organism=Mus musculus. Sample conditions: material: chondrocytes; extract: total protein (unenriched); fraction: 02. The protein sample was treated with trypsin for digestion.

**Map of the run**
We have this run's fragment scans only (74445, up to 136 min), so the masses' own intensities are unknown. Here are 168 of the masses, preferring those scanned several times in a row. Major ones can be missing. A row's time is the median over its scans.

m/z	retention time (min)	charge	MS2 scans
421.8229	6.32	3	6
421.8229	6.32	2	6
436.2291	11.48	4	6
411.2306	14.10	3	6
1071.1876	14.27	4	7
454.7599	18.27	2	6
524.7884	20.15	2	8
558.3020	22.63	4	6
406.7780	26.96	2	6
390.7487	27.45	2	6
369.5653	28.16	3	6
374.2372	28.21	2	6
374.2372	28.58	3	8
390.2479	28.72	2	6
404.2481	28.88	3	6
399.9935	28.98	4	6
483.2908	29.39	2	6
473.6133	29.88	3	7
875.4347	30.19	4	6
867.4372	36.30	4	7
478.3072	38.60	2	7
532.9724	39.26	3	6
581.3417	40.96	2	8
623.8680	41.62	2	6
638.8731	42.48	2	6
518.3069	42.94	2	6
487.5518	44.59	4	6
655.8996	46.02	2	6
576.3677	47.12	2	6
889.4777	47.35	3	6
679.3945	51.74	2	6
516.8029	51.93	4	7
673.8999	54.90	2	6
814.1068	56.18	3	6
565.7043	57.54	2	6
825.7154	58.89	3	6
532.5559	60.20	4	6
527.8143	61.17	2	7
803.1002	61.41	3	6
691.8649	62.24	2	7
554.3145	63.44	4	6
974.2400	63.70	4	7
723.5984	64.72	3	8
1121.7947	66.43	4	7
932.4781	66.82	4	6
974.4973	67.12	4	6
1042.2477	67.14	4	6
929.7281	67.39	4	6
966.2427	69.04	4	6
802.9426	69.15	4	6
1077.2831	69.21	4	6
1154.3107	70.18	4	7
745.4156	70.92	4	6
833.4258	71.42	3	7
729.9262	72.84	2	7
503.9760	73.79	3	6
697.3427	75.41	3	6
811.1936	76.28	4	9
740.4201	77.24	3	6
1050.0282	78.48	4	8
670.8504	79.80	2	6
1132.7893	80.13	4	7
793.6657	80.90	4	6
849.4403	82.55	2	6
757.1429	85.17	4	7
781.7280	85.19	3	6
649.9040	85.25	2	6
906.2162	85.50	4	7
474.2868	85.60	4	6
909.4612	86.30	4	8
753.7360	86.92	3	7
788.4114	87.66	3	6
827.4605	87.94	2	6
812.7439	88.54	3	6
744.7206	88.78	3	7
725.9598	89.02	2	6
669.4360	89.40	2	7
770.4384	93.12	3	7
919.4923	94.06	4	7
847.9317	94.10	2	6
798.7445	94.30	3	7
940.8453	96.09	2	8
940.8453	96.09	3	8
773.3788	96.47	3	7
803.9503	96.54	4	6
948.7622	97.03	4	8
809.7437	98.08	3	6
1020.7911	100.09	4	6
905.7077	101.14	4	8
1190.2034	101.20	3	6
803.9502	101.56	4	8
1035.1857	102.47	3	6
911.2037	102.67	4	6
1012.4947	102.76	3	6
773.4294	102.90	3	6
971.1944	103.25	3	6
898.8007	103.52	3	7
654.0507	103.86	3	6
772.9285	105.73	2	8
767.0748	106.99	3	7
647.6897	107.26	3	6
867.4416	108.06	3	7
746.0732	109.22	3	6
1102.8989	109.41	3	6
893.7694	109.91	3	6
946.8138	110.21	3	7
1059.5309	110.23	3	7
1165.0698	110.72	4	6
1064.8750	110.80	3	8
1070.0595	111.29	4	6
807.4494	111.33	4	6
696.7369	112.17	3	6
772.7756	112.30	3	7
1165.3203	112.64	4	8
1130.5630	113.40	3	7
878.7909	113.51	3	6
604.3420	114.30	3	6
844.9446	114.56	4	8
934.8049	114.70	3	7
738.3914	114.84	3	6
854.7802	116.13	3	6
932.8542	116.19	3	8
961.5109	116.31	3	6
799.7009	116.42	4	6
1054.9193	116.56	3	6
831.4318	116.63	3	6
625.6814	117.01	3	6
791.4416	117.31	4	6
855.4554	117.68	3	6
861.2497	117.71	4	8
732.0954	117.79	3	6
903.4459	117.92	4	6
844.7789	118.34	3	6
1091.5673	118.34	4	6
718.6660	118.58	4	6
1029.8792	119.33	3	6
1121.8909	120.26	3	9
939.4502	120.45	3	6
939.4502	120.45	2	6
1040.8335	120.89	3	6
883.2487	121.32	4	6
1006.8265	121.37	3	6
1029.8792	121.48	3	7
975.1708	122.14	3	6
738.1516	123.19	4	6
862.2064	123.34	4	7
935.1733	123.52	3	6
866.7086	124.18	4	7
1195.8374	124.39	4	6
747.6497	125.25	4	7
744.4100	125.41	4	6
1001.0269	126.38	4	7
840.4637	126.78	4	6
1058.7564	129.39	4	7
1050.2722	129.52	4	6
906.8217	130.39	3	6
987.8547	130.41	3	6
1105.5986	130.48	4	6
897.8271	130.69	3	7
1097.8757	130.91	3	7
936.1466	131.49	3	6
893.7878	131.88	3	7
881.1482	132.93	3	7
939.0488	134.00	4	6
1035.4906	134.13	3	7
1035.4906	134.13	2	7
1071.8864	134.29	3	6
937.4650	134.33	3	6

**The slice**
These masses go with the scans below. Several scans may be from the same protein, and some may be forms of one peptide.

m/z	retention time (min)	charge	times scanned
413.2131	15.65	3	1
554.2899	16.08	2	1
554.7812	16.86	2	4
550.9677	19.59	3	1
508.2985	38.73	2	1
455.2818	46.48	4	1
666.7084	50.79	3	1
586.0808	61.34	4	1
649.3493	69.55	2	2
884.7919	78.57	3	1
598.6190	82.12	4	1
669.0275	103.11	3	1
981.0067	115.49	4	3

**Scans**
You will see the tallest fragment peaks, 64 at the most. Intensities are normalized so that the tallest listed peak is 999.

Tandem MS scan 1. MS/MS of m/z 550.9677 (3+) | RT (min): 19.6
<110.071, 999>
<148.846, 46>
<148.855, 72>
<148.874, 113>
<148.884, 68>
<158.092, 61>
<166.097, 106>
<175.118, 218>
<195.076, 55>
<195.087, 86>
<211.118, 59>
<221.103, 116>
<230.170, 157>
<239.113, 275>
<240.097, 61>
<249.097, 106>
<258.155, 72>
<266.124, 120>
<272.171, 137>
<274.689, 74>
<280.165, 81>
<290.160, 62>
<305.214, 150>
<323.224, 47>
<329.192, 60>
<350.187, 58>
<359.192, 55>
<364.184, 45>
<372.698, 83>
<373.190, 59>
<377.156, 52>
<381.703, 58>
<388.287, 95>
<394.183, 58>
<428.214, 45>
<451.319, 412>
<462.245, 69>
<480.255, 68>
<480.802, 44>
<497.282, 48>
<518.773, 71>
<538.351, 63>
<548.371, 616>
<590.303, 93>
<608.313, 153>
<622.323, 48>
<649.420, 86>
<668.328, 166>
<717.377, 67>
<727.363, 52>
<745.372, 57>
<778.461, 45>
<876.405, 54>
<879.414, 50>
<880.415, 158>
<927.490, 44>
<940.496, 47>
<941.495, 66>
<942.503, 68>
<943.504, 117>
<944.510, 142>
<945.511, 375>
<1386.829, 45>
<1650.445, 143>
Best match: HTLQQHQETPK(tmtpro) [0.99]
Explained peaks: 110.071 = imm H, 211.118 = a2+, 221.103 = b2-H2O+, 239.113 = b2+, 266.124 = int QH, 274.689 = y2++, 305.214 = whole tag, 364.184 = b6-H2O++, 373.190 = b6++, 394.183 = int QQH, 428.214 = b7-H2O++, 451.319 = y1+, 462.245 = b4-H2O+, 480.255 = b4+, 548.371 = y2+, 590.303 = b5-H2O+, 608.313 = b5+, 649.420 = y3+, 717.377 = a6+, 727.363 = b6-H2O+, 745.372 = b6+, 778.461 = y4+

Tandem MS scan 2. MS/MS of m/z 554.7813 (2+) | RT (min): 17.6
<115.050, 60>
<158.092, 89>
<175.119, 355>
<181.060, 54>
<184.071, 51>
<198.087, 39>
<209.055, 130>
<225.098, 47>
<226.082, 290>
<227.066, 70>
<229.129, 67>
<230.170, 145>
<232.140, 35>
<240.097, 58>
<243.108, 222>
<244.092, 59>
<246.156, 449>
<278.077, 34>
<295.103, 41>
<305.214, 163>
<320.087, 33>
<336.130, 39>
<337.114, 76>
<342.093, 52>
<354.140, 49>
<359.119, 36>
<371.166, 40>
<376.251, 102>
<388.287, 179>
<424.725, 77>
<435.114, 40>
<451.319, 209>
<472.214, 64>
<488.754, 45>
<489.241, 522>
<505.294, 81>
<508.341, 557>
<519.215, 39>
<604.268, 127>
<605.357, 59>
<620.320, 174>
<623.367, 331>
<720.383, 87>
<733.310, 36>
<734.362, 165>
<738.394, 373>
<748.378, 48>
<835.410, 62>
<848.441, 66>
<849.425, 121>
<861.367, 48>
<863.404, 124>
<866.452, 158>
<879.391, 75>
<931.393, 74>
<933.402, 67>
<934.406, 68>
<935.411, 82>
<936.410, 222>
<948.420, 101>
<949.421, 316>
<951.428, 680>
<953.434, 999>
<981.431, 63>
Best match: (tmtpro)-AEDNEAR [0.99]
Explained peaks: 158.092 = y1-NH3+, 175.119 = y1+, 229.129 = y2-NH3+, 246.156 = y2+, 305.214 = whole tag, 359.119 = int EDN, 376.251 = b1+, 472.214 = y4-NH3+, 489.241 = y4+, 505.294 = b2+, 604.268 = y5+, 620.320 = b3+, 733.310 = y6+, 734.362 = b4+, 835.410 = a5+, 863.404 = b5+

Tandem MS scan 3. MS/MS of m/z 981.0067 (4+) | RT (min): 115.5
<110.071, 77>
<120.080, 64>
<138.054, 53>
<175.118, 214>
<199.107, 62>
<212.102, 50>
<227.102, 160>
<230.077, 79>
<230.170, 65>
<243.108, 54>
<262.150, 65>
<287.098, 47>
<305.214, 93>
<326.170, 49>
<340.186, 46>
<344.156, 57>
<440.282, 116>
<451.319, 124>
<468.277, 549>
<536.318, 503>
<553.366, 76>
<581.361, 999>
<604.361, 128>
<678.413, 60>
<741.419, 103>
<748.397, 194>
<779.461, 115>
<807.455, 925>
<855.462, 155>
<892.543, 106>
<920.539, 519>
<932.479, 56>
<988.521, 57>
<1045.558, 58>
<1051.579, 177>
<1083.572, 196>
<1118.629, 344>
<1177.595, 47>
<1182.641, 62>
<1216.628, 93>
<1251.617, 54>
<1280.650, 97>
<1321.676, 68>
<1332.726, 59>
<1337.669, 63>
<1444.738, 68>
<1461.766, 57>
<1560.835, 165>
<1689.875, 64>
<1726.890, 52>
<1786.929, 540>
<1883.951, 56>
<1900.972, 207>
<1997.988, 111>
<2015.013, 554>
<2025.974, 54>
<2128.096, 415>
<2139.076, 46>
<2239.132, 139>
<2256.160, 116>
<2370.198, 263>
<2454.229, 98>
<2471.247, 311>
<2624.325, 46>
Best match: (tmtpro)-YLPEIMNDGLTNQINNPEVEVDITRPDTFIR [0.99]
Explained peaks: 120.080 = imm F, 175.118 = y1+, 199.107 = int PE-CO, 212.102 = int NP, 227.102 = int PE, 230.077 = int ND, 243.108 = int NQ, 287.098 = int NDG, 305.214 = whole tag, 326.170 = int PEV, 340.186 = int LPE, 344.156 = int TNQ, 440.282 = a1+, 468.277 = b1+, 536.318 = y4+, 553.366 = a2+, 581.361 = b2+, 678.413 = b3+, 748.397 = y6+, 779.461 = a4+, 807.455 = b4+, 892.543 = a5+, 920.539 = b5+, 988.521 = y8-NH3+, 1051.579 = b6+, 1118.629 = y9+, 1216.628 = y10-NH3+, 1280.650 = b8+, 1332.726 = y11+, 1337.669 = b9+, 1444.738 = y12-NH3+, 1461.766 = y12+, 1560.835 = y13+, 1689.875 = y14+, 1786.929 = y15+, 1883.951 = y16-NH3+, 1900.972 = y16+, 1997.988 = y17-NH3+, 2015.013 = y17+, 2128.096 = y18+, 2239.132 = y19-NH3+, 2256.160 = y19+, 2370.198 = y20+, 2454.229 = y21-NH3+, 2471.247 = y21+, 2624.325 = y23-NH3+

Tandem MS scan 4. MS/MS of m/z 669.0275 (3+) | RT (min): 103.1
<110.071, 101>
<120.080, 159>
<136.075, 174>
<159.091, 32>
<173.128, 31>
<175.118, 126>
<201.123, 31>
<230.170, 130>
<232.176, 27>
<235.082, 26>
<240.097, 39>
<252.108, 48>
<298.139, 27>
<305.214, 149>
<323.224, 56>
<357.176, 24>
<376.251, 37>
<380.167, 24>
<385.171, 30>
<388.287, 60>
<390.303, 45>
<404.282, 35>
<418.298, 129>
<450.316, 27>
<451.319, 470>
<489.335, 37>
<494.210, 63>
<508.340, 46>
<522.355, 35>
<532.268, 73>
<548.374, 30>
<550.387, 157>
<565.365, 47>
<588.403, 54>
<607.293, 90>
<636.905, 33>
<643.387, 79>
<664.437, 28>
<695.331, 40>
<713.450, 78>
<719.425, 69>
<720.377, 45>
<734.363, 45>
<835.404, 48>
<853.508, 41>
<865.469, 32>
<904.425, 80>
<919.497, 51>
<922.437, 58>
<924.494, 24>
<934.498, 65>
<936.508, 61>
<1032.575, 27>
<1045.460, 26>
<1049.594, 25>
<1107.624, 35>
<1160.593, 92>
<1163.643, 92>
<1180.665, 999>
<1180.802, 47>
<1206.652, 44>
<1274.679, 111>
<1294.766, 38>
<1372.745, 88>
Best match: NHQNLLDSLEQYVK(tmtpro) [0.99]
Explained peaks: 110.071 = imm H, 136.075 = imm Y, 235.082 = b2-NH3+, 252.108 = b2+, 305.214 = whole tag, 380.167 = b3+, 451.319 = y1+, 494.210 = b4+, 550.387 = y2+, 607.293 = b5+, 713.450 = y3+, 720.377 = b6+, 835.404 = b7+, 904.425 = b8-H2O+, 922.437 = b8+

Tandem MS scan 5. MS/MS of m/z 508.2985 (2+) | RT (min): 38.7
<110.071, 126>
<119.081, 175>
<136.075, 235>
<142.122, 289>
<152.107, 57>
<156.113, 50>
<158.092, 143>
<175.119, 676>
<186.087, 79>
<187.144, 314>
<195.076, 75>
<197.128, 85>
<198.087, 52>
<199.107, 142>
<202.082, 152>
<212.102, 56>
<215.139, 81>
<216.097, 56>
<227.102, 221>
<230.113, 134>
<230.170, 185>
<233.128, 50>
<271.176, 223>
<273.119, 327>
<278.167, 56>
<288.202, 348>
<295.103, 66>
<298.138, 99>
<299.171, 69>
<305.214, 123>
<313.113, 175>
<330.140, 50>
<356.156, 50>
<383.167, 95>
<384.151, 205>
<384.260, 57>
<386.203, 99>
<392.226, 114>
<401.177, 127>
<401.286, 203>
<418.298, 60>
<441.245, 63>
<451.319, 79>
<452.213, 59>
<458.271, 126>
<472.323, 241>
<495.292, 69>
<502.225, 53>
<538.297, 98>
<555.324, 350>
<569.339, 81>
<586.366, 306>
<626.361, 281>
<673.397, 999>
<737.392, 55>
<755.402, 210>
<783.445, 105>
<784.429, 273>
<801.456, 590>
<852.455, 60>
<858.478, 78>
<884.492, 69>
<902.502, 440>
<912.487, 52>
Best match: no reliable match

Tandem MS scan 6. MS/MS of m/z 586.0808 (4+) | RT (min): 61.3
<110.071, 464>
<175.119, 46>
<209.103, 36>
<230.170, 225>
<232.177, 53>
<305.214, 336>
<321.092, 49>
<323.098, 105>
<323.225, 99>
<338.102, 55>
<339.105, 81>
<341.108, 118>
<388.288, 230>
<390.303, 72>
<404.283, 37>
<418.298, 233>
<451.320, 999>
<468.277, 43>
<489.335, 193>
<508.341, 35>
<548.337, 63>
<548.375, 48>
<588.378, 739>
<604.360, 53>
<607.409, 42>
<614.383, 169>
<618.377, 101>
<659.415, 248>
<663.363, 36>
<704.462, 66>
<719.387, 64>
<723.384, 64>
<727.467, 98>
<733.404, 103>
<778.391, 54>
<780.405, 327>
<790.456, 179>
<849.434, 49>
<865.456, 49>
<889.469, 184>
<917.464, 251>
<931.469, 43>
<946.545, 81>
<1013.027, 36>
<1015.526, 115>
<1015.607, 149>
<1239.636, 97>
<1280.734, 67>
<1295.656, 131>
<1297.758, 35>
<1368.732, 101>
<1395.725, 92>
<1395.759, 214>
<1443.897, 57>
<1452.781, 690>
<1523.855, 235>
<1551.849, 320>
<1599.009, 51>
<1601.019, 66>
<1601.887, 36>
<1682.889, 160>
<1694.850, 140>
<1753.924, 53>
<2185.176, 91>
Best match: (tmtpro)-LAEDDK(tmtpro)DGVMAHK(tmtpro) [0.99]
Explained peaks: 110.071 = imm H, 209.103 = int AH, 305.214 = whole tag, 390.303 = a1+, 418.298 = b1+, 451.320 = y1+, 489.335 = b2+, 548.337 = int DK(tmtpro), 588.378 = y2+, 618.377 = b3+, 659.415 = y3+, 663.363 = int DDK(tmtpro), 733.404 = b4+, 778.391 = int DDK(tmtpro)D, 790.456 = y4+, 946.545 = y6+, 1280.734 = b6+, 1395.759 = b7+, 1452.781 = b8+, 1523.855 = a9+, 1551.849 = b9+, 1682.889 = b10+, 1753.924 = b11+

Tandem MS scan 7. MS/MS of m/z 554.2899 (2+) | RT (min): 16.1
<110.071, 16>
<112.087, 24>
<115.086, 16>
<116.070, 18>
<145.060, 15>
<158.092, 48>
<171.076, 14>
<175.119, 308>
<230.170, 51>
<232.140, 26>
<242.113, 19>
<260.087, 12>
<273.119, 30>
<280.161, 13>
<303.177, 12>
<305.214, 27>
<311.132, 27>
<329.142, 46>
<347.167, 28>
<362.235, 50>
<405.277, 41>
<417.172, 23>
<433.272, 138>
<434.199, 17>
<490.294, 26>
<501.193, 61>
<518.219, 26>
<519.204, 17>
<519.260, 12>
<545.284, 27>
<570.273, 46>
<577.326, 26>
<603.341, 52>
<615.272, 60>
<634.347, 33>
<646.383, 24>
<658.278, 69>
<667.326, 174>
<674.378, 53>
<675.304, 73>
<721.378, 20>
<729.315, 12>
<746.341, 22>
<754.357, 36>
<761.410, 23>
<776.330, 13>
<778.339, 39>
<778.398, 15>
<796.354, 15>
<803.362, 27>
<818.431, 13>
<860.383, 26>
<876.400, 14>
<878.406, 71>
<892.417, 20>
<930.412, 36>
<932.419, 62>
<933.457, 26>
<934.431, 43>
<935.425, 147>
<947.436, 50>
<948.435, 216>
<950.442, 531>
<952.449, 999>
Best match: (tmtpro)-GADYSLR and a sodium ion in place of a proton (+21.982 Da), position not fixed by the fragments [0.65] / other [0.35]
Explained peaks: 112.087 = imm R-NH3, 158.092 = y1-NH3+, 175.119 = y1+, 305.214 = whole tag, 362.235 = b1+, 405.277 = a2+, 433.272 = b2+, 501.193 = int D(na)YSL, 545.284 = parent-H2O++, 570.273 = b3+, 658.278 = y5-NH3+, 675.304 = y5+, 729.315 = y6-NH3+, 746.341 = y6+, 933.457 = b6+

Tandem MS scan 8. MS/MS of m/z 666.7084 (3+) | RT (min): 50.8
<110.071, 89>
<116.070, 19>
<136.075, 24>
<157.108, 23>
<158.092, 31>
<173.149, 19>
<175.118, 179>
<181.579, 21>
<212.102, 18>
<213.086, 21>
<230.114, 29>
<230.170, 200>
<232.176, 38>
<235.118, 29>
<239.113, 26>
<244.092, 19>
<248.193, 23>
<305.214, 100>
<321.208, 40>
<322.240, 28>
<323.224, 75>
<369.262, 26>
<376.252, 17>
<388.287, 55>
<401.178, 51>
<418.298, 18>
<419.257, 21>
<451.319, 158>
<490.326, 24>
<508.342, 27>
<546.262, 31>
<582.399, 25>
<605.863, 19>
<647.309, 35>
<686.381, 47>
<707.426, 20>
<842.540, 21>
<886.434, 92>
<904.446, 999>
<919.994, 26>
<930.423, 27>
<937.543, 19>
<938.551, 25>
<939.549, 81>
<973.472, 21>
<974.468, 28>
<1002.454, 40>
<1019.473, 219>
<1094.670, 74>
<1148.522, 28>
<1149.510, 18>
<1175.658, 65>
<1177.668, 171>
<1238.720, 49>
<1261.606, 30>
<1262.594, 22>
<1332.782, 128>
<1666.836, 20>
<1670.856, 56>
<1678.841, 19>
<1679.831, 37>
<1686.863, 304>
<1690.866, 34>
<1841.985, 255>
Best match: (tmtpro)-K(tmtpro)LEN(deam)GSITQNER [0.99]
Explained peaks: 157.108 = y1-H2O+, 158.092 = y1-NH3+, 175.118 = y1+, 212.102 = int TQ-H2O, 230.114 = int TQ, 244.092 = int NE, 305.214 = whole tag, 369.262 = b1++, 401.178 = y3-NH3+, 490.326 = b3++, 546.262 = y4+, 647.309 = y5+, 886.434 = y8-H2O+, 904.446 = y8+, 1002.454 = y9-NH3+, 1019.473 = y9+, 1094.670 = b4+, 1148.522 = y10+, 1238.720 = b6+, 1261.606 = y11+

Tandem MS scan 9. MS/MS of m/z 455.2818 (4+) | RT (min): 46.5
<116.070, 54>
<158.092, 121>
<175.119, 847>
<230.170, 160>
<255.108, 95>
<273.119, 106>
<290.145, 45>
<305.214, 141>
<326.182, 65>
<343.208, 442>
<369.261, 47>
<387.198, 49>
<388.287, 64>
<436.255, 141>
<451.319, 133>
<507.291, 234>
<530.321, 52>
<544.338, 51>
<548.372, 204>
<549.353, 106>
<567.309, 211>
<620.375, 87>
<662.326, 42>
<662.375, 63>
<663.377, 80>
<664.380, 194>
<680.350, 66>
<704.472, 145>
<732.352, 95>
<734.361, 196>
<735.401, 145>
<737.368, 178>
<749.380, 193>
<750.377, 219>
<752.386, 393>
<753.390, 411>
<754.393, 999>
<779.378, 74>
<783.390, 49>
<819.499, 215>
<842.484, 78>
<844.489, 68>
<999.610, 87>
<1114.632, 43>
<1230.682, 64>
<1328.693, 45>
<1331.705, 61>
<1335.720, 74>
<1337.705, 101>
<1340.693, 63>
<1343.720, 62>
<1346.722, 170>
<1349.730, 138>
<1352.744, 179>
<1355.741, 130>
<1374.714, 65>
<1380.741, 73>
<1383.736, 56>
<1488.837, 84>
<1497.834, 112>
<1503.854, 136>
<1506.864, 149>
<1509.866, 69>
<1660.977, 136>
Best match: (tmtpro)-K(tmtpro)FDDRPK(tmtpro) [0.90]
Explained peaks: 305.214 = whole tag, 369.261 = b1++, 451.319 = y1+, 548.372 = y2+, 704.472 = y3+, 819.499 = y4+, 999.610 = b3+, 1114.632 = b4+

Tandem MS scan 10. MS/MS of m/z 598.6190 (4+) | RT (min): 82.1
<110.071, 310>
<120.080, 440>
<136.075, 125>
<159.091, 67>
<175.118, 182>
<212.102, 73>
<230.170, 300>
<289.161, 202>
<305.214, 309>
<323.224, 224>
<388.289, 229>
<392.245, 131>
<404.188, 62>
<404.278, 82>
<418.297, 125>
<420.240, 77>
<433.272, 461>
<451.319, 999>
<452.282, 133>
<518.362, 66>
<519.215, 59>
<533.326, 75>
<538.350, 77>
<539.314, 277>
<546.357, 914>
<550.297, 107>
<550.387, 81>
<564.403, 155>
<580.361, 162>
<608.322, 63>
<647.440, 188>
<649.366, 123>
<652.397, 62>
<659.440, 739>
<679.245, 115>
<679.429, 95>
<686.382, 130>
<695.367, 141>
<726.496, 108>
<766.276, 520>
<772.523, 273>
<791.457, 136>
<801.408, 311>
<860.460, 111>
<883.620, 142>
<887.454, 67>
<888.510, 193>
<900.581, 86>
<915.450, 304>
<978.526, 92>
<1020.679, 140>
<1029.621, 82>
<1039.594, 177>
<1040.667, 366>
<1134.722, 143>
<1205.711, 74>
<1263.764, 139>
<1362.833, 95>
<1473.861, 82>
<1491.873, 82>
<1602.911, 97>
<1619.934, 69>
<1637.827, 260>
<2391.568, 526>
Best match: (tmtpro)-QLLLQEVENHK(tmtpro)K(tmtpro) [0.99]
Explained peaks: 110.071 = imm H, 305.214 = whole tag, 433.272 = b1+, 451.319 = y1+, 518.362 = a2+, 546.357 = b2+, 659.440 = b3+, 772.523 = b4+, 883.620 = y2+, 900.581 = b5+, 1020.679 = y3+, 1029.621 = b6+, 1134.722 = y4+, 1263.764 = y5+, 1362.833 = y6+, 1473.861 = y7-H2O+, 1491.873 = y7+, 1602.911 = y8-NH3+, 1619.934 = y8+

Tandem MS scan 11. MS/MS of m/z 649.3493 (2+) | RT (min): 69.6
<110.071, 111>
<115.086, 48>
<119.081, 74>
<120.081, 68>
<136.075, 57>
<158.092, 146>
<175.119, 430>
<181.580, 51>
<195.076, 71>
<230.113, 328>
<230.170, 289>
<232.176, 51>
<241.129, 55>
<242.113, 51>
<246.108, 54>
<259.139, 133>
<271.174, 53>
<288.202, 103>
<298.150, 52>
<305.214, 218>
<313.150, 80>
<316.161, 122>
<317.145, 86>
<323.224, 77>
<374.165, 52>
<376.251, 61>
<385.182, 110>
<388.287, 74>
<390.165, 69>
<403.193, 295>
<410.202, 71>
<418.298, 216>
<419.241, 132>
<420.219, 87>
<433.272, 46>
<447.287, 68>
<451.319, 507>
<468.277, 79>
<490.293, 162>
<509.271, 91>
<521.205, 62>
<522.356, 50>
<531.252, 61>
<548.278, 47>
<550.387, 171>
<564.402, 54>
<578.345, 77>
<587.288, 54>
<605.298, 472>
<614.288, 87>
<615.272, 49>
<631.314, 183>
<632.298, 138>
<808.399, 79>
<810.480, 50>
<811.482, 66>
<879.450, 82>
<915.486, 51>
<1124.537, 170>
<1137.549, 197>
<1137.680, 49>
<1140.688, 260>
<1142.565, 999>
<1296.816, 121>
Best match: (tmtpro)-ANPYEMIR [0.99]
Explained peaks: 136.075 = imm Y, 158.092 = y1-NH3+, 175.119 = y1+, 271.174 = y2-NH3+, 288.202 = y2+, 305.214 = whole tag, 376.251 = b1+, 419.241 = y3+, 490.293 = b2+, 531.252 = y4-NH3+, 808.399 = y6+, 879.450 = b5+

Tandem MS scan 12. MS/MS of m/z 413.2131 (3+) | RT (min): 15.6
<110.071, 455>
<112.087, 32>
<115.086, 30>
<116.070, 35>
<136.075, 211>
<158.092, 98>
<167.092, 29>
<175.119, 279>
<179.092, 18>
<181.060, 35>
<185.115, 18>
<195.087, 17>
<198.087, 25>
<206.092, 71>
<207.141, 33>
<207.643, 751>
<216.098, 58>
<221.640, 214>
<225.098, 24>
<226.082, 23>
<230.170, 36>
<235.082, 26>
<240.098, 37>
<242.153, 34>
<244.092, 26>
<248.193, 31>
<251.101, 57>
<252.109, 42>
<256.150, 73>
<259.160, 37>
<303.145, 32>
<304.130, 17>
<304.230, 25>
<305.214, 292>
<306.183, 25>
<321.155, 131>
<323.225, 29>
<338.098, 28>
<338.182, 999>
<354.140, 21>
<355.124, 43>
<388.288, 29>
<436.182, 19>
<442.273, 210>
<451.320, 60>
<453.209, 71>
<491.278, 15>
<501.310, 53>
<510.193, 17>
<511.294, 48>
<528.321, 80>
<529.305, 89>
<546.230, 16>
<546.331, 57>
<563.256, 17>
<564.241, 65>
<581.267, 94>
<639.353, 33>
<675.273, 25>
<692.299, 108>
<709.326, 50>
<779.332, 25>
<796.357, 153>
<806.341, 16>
Best match: (tmtpro)-HSQQDYR [0.99]
Explained peaks: 110.071 = imm H, 112.087 = imm R-NH3, 136.075 = imm Y, 158.092 = y1-NH3+, 175.119 = y1+, 198.087 = int SQ-H2O, 216.098 = int SQ, 221.640 = b1++, 244.092 = int QD, 256.150 = b2-H2O++, 305.214 = whole tag, 321.155 = y2-NH3+, 338.182 = y2+, 436.182 = y3-NH3+, 442.273 = b1+, 453.209 = y3+, 501.310 = a2+, 511.294 = b2-H2O+, 529.305 = b2+, 563.256 = y4-H2O+, 564.241 = y4-NH3+, 581.267 = y4+, 639.353 = b3-H2O+, 692.299 = y5-NH3+, 709.326 = y5+, 779.332 = y6-NH3+, 796.357 = y6+

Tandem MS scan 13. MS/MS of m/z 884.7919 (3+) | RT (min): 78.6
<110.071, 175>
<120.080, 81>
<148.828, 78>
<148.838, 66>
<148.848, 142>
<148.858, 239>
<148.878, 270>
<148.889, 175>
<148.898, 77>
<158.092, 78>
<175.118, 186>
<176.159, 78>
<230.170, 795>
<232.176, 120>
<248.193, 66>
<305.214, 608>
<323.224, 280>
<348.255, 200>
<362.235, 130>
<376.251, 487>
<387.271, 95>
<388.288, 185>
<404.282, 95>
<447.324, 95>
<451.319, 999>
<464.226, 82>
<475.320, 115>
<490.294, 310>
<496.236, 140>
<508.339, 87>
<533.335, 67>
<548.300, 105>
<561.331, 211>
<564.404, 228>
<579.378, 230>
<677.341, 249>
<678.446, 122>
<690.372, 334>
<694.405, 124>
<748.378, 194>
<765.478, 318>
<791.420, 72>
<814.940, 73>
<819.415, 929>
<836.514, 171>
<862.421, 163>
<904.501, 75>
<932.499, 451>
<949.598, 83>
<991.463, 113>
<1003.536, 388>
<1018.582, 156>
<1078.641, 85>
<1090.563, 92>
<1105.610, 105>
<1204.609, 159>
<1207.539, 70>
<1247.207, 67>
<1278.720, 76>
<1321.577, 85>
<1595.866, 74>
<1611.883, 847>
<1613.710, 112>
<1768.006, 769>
Best match: (tmtpro)-GGEEANEESNLLSPVQDGAK(tmtpro) [0.99]
Explained peaks: 305.214 = whole tag, 362.235 = b1+, 451.319 = y1+, 548.300 = b3+, 579.378 = y3+, 677.341 = b4+, 694.405 = y4+, 748.378 = b5+, 862.421 = b6+, 904.501 = y6-NH3+, 991.463 = b7+, 1018.582 = y7+, 1105.610 = y8+, 1207.539 = b9+, 1321.577 = b10+

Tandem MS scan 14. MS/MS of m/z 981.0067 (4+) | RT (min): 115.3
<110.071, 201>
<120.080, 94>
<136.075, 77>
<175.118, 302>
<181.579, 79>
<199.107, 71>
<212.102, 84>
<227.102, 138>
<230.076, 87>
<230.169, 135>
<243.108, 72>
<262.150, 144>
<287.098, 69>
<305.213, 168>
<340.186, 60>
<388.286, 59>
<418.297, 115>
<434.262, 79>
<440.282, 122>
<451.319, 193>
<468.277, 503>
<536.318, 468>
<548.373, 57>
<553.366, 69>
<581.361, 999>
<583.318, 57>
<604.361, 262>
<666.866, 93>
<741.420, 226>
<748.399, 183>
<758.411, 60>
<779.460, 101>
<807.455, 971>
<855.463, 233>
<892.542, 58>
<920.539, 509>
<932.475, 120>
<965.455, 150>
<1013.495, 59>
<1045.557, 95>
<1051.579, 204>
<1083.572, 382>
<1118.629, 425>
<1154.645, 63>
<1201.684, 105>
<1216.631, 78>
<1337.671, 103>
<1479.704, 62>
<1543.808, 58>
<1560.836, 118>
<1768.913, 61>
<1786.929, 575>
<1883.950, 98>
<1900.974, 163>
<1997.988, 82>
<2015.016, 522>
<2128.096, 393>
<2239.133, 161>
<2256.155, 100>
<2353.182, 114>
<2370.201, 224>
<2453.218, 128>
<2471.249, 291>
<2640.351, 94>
The same precursor as scan 3 and at about the same time. The peaks in common include scan 3's y13+, y15+, y16+, y17+, y18+, y19+, y20+ and y21+.
Best match: (tmtpro)-YLPEIMNDGLTNQINNPEVEVDITRPDTFIR [0.99]
Explained peaks: 120.080 = imm F, 136.075 = imm Y, 175.118 = y1+, 199.107 = int PE-CO, 212.102 = int NP, 227.102 = int PE, 230.076 = int ND, 243.108 = int NQ, 287.098 = int NDG, 305.213 = whole tag, 340.186 = int LPE, 440.282 = a1+, 468.277 = b1+, 536.318 = y4+, 553.366 = a2+, 581.361 = b2+, 666.866 = y11++, 748.399 = y6+, 779.460 = a4+, 807.455 = b4+, 892.542 = a5+, 920.539 = b5+, 1051.579 = b6+, 1118.629 = y9+, 1216.631 = y10-NH3+, 1337.671 = b9+, 1543.808 = y13-NH3+, 1560.836 = y13+, 1768.913 = y15-H2O+, 1786.929 = y15+, 1883.950 = y16-NH3+, 1900.974 = y16+, 1997.988 = y17-NH3+, 2015.016 = y17+, 2128.096 = y18+, 2239.133 = y19-NH3+, 2256.155 = y19+, 2353.182 = y20-NH3+, 2370.201 = y20+, 2453.218 = y21-H2O+, 2471.249 = y21+

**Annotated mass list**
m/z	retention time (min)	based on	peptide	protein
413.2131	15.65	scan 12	(tmtpro)-HSQQDYR	Itpr2 (or a close relative)
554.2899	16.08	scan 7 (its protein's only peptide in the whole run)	(tmtpro)-GADYSLR plus a sodium ion in place of a proton (+21.982 Da), site not determined (uncertain)	Fga, if the peptide is right (rests on one peptide)
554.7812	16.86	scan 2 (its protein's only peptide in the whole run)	(tmtpro)-AEDNEAR	Nek1 (rests on one peptide)
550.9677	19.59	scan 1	HTLQQHQETPK(tmtpro)	Nufip2
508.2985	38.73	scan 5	not assigned	-
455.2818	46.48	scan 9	(tmtpro)-K(tmtpro)FDDRPK(tmtpro)	Nufip2
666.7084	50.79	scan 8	(tmtpro)-K(tmtpro)LEN(deam)GSITQNER	Itpr2
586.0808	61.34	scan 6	(tmtpro)-LAEDDK(tmtpro)DGVMAHK(tmtpro)	Usp9x (or a close relative)
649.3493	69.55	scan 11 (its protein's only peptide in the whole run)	(tmtpro)-ANPYEMIR	Cmtr1 (rests on one peptide)
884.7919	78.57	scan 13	(tmtpro)-GGEEANEESNLLSPVQDGAK(tmtpro)	Itpr2
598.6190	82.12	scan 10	(tmtpro)-QLLLQEVENHK(tmtpro)K(tmtpro)	Bnip1
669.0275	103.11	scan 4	NHQNLLDSLEQYVK(tmtpro)	Usp9x (or a close relative)
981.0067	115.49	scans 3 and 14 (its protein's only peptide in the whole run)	(tmtpro)-YLPEIMNDGLTNQINNPEVEVDITRPDTFIR	Gpc6 (rests on one peptide)

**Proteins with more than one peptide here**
- Scans 1 and 9: 2 peptides of FMR1-interacting protein NUFIP2 (Nufip2, Q5F2E7). These scans cover residues 80-90 and 314-320 of its 692 residues.
- Scans 4 and 6: 2 peptides of Ubiquitin carboxyl-terminal hydrolase 9X (Usp9x, P70398). These scans cover residues 494-506 and 1746-1759 of its 2559 residues. Each could also come from a close relative.
- Scans 8, 12 and 13: 3 peptides of Inositol 1,4,5-trisphosphate-gated calcium channel ITPR2 (Itpr2, Q9Z329). These scans cover residues 458-469, 562-568 and 1148-1167 of its 2701 residues. 1 of the peptides could also come from a close relative.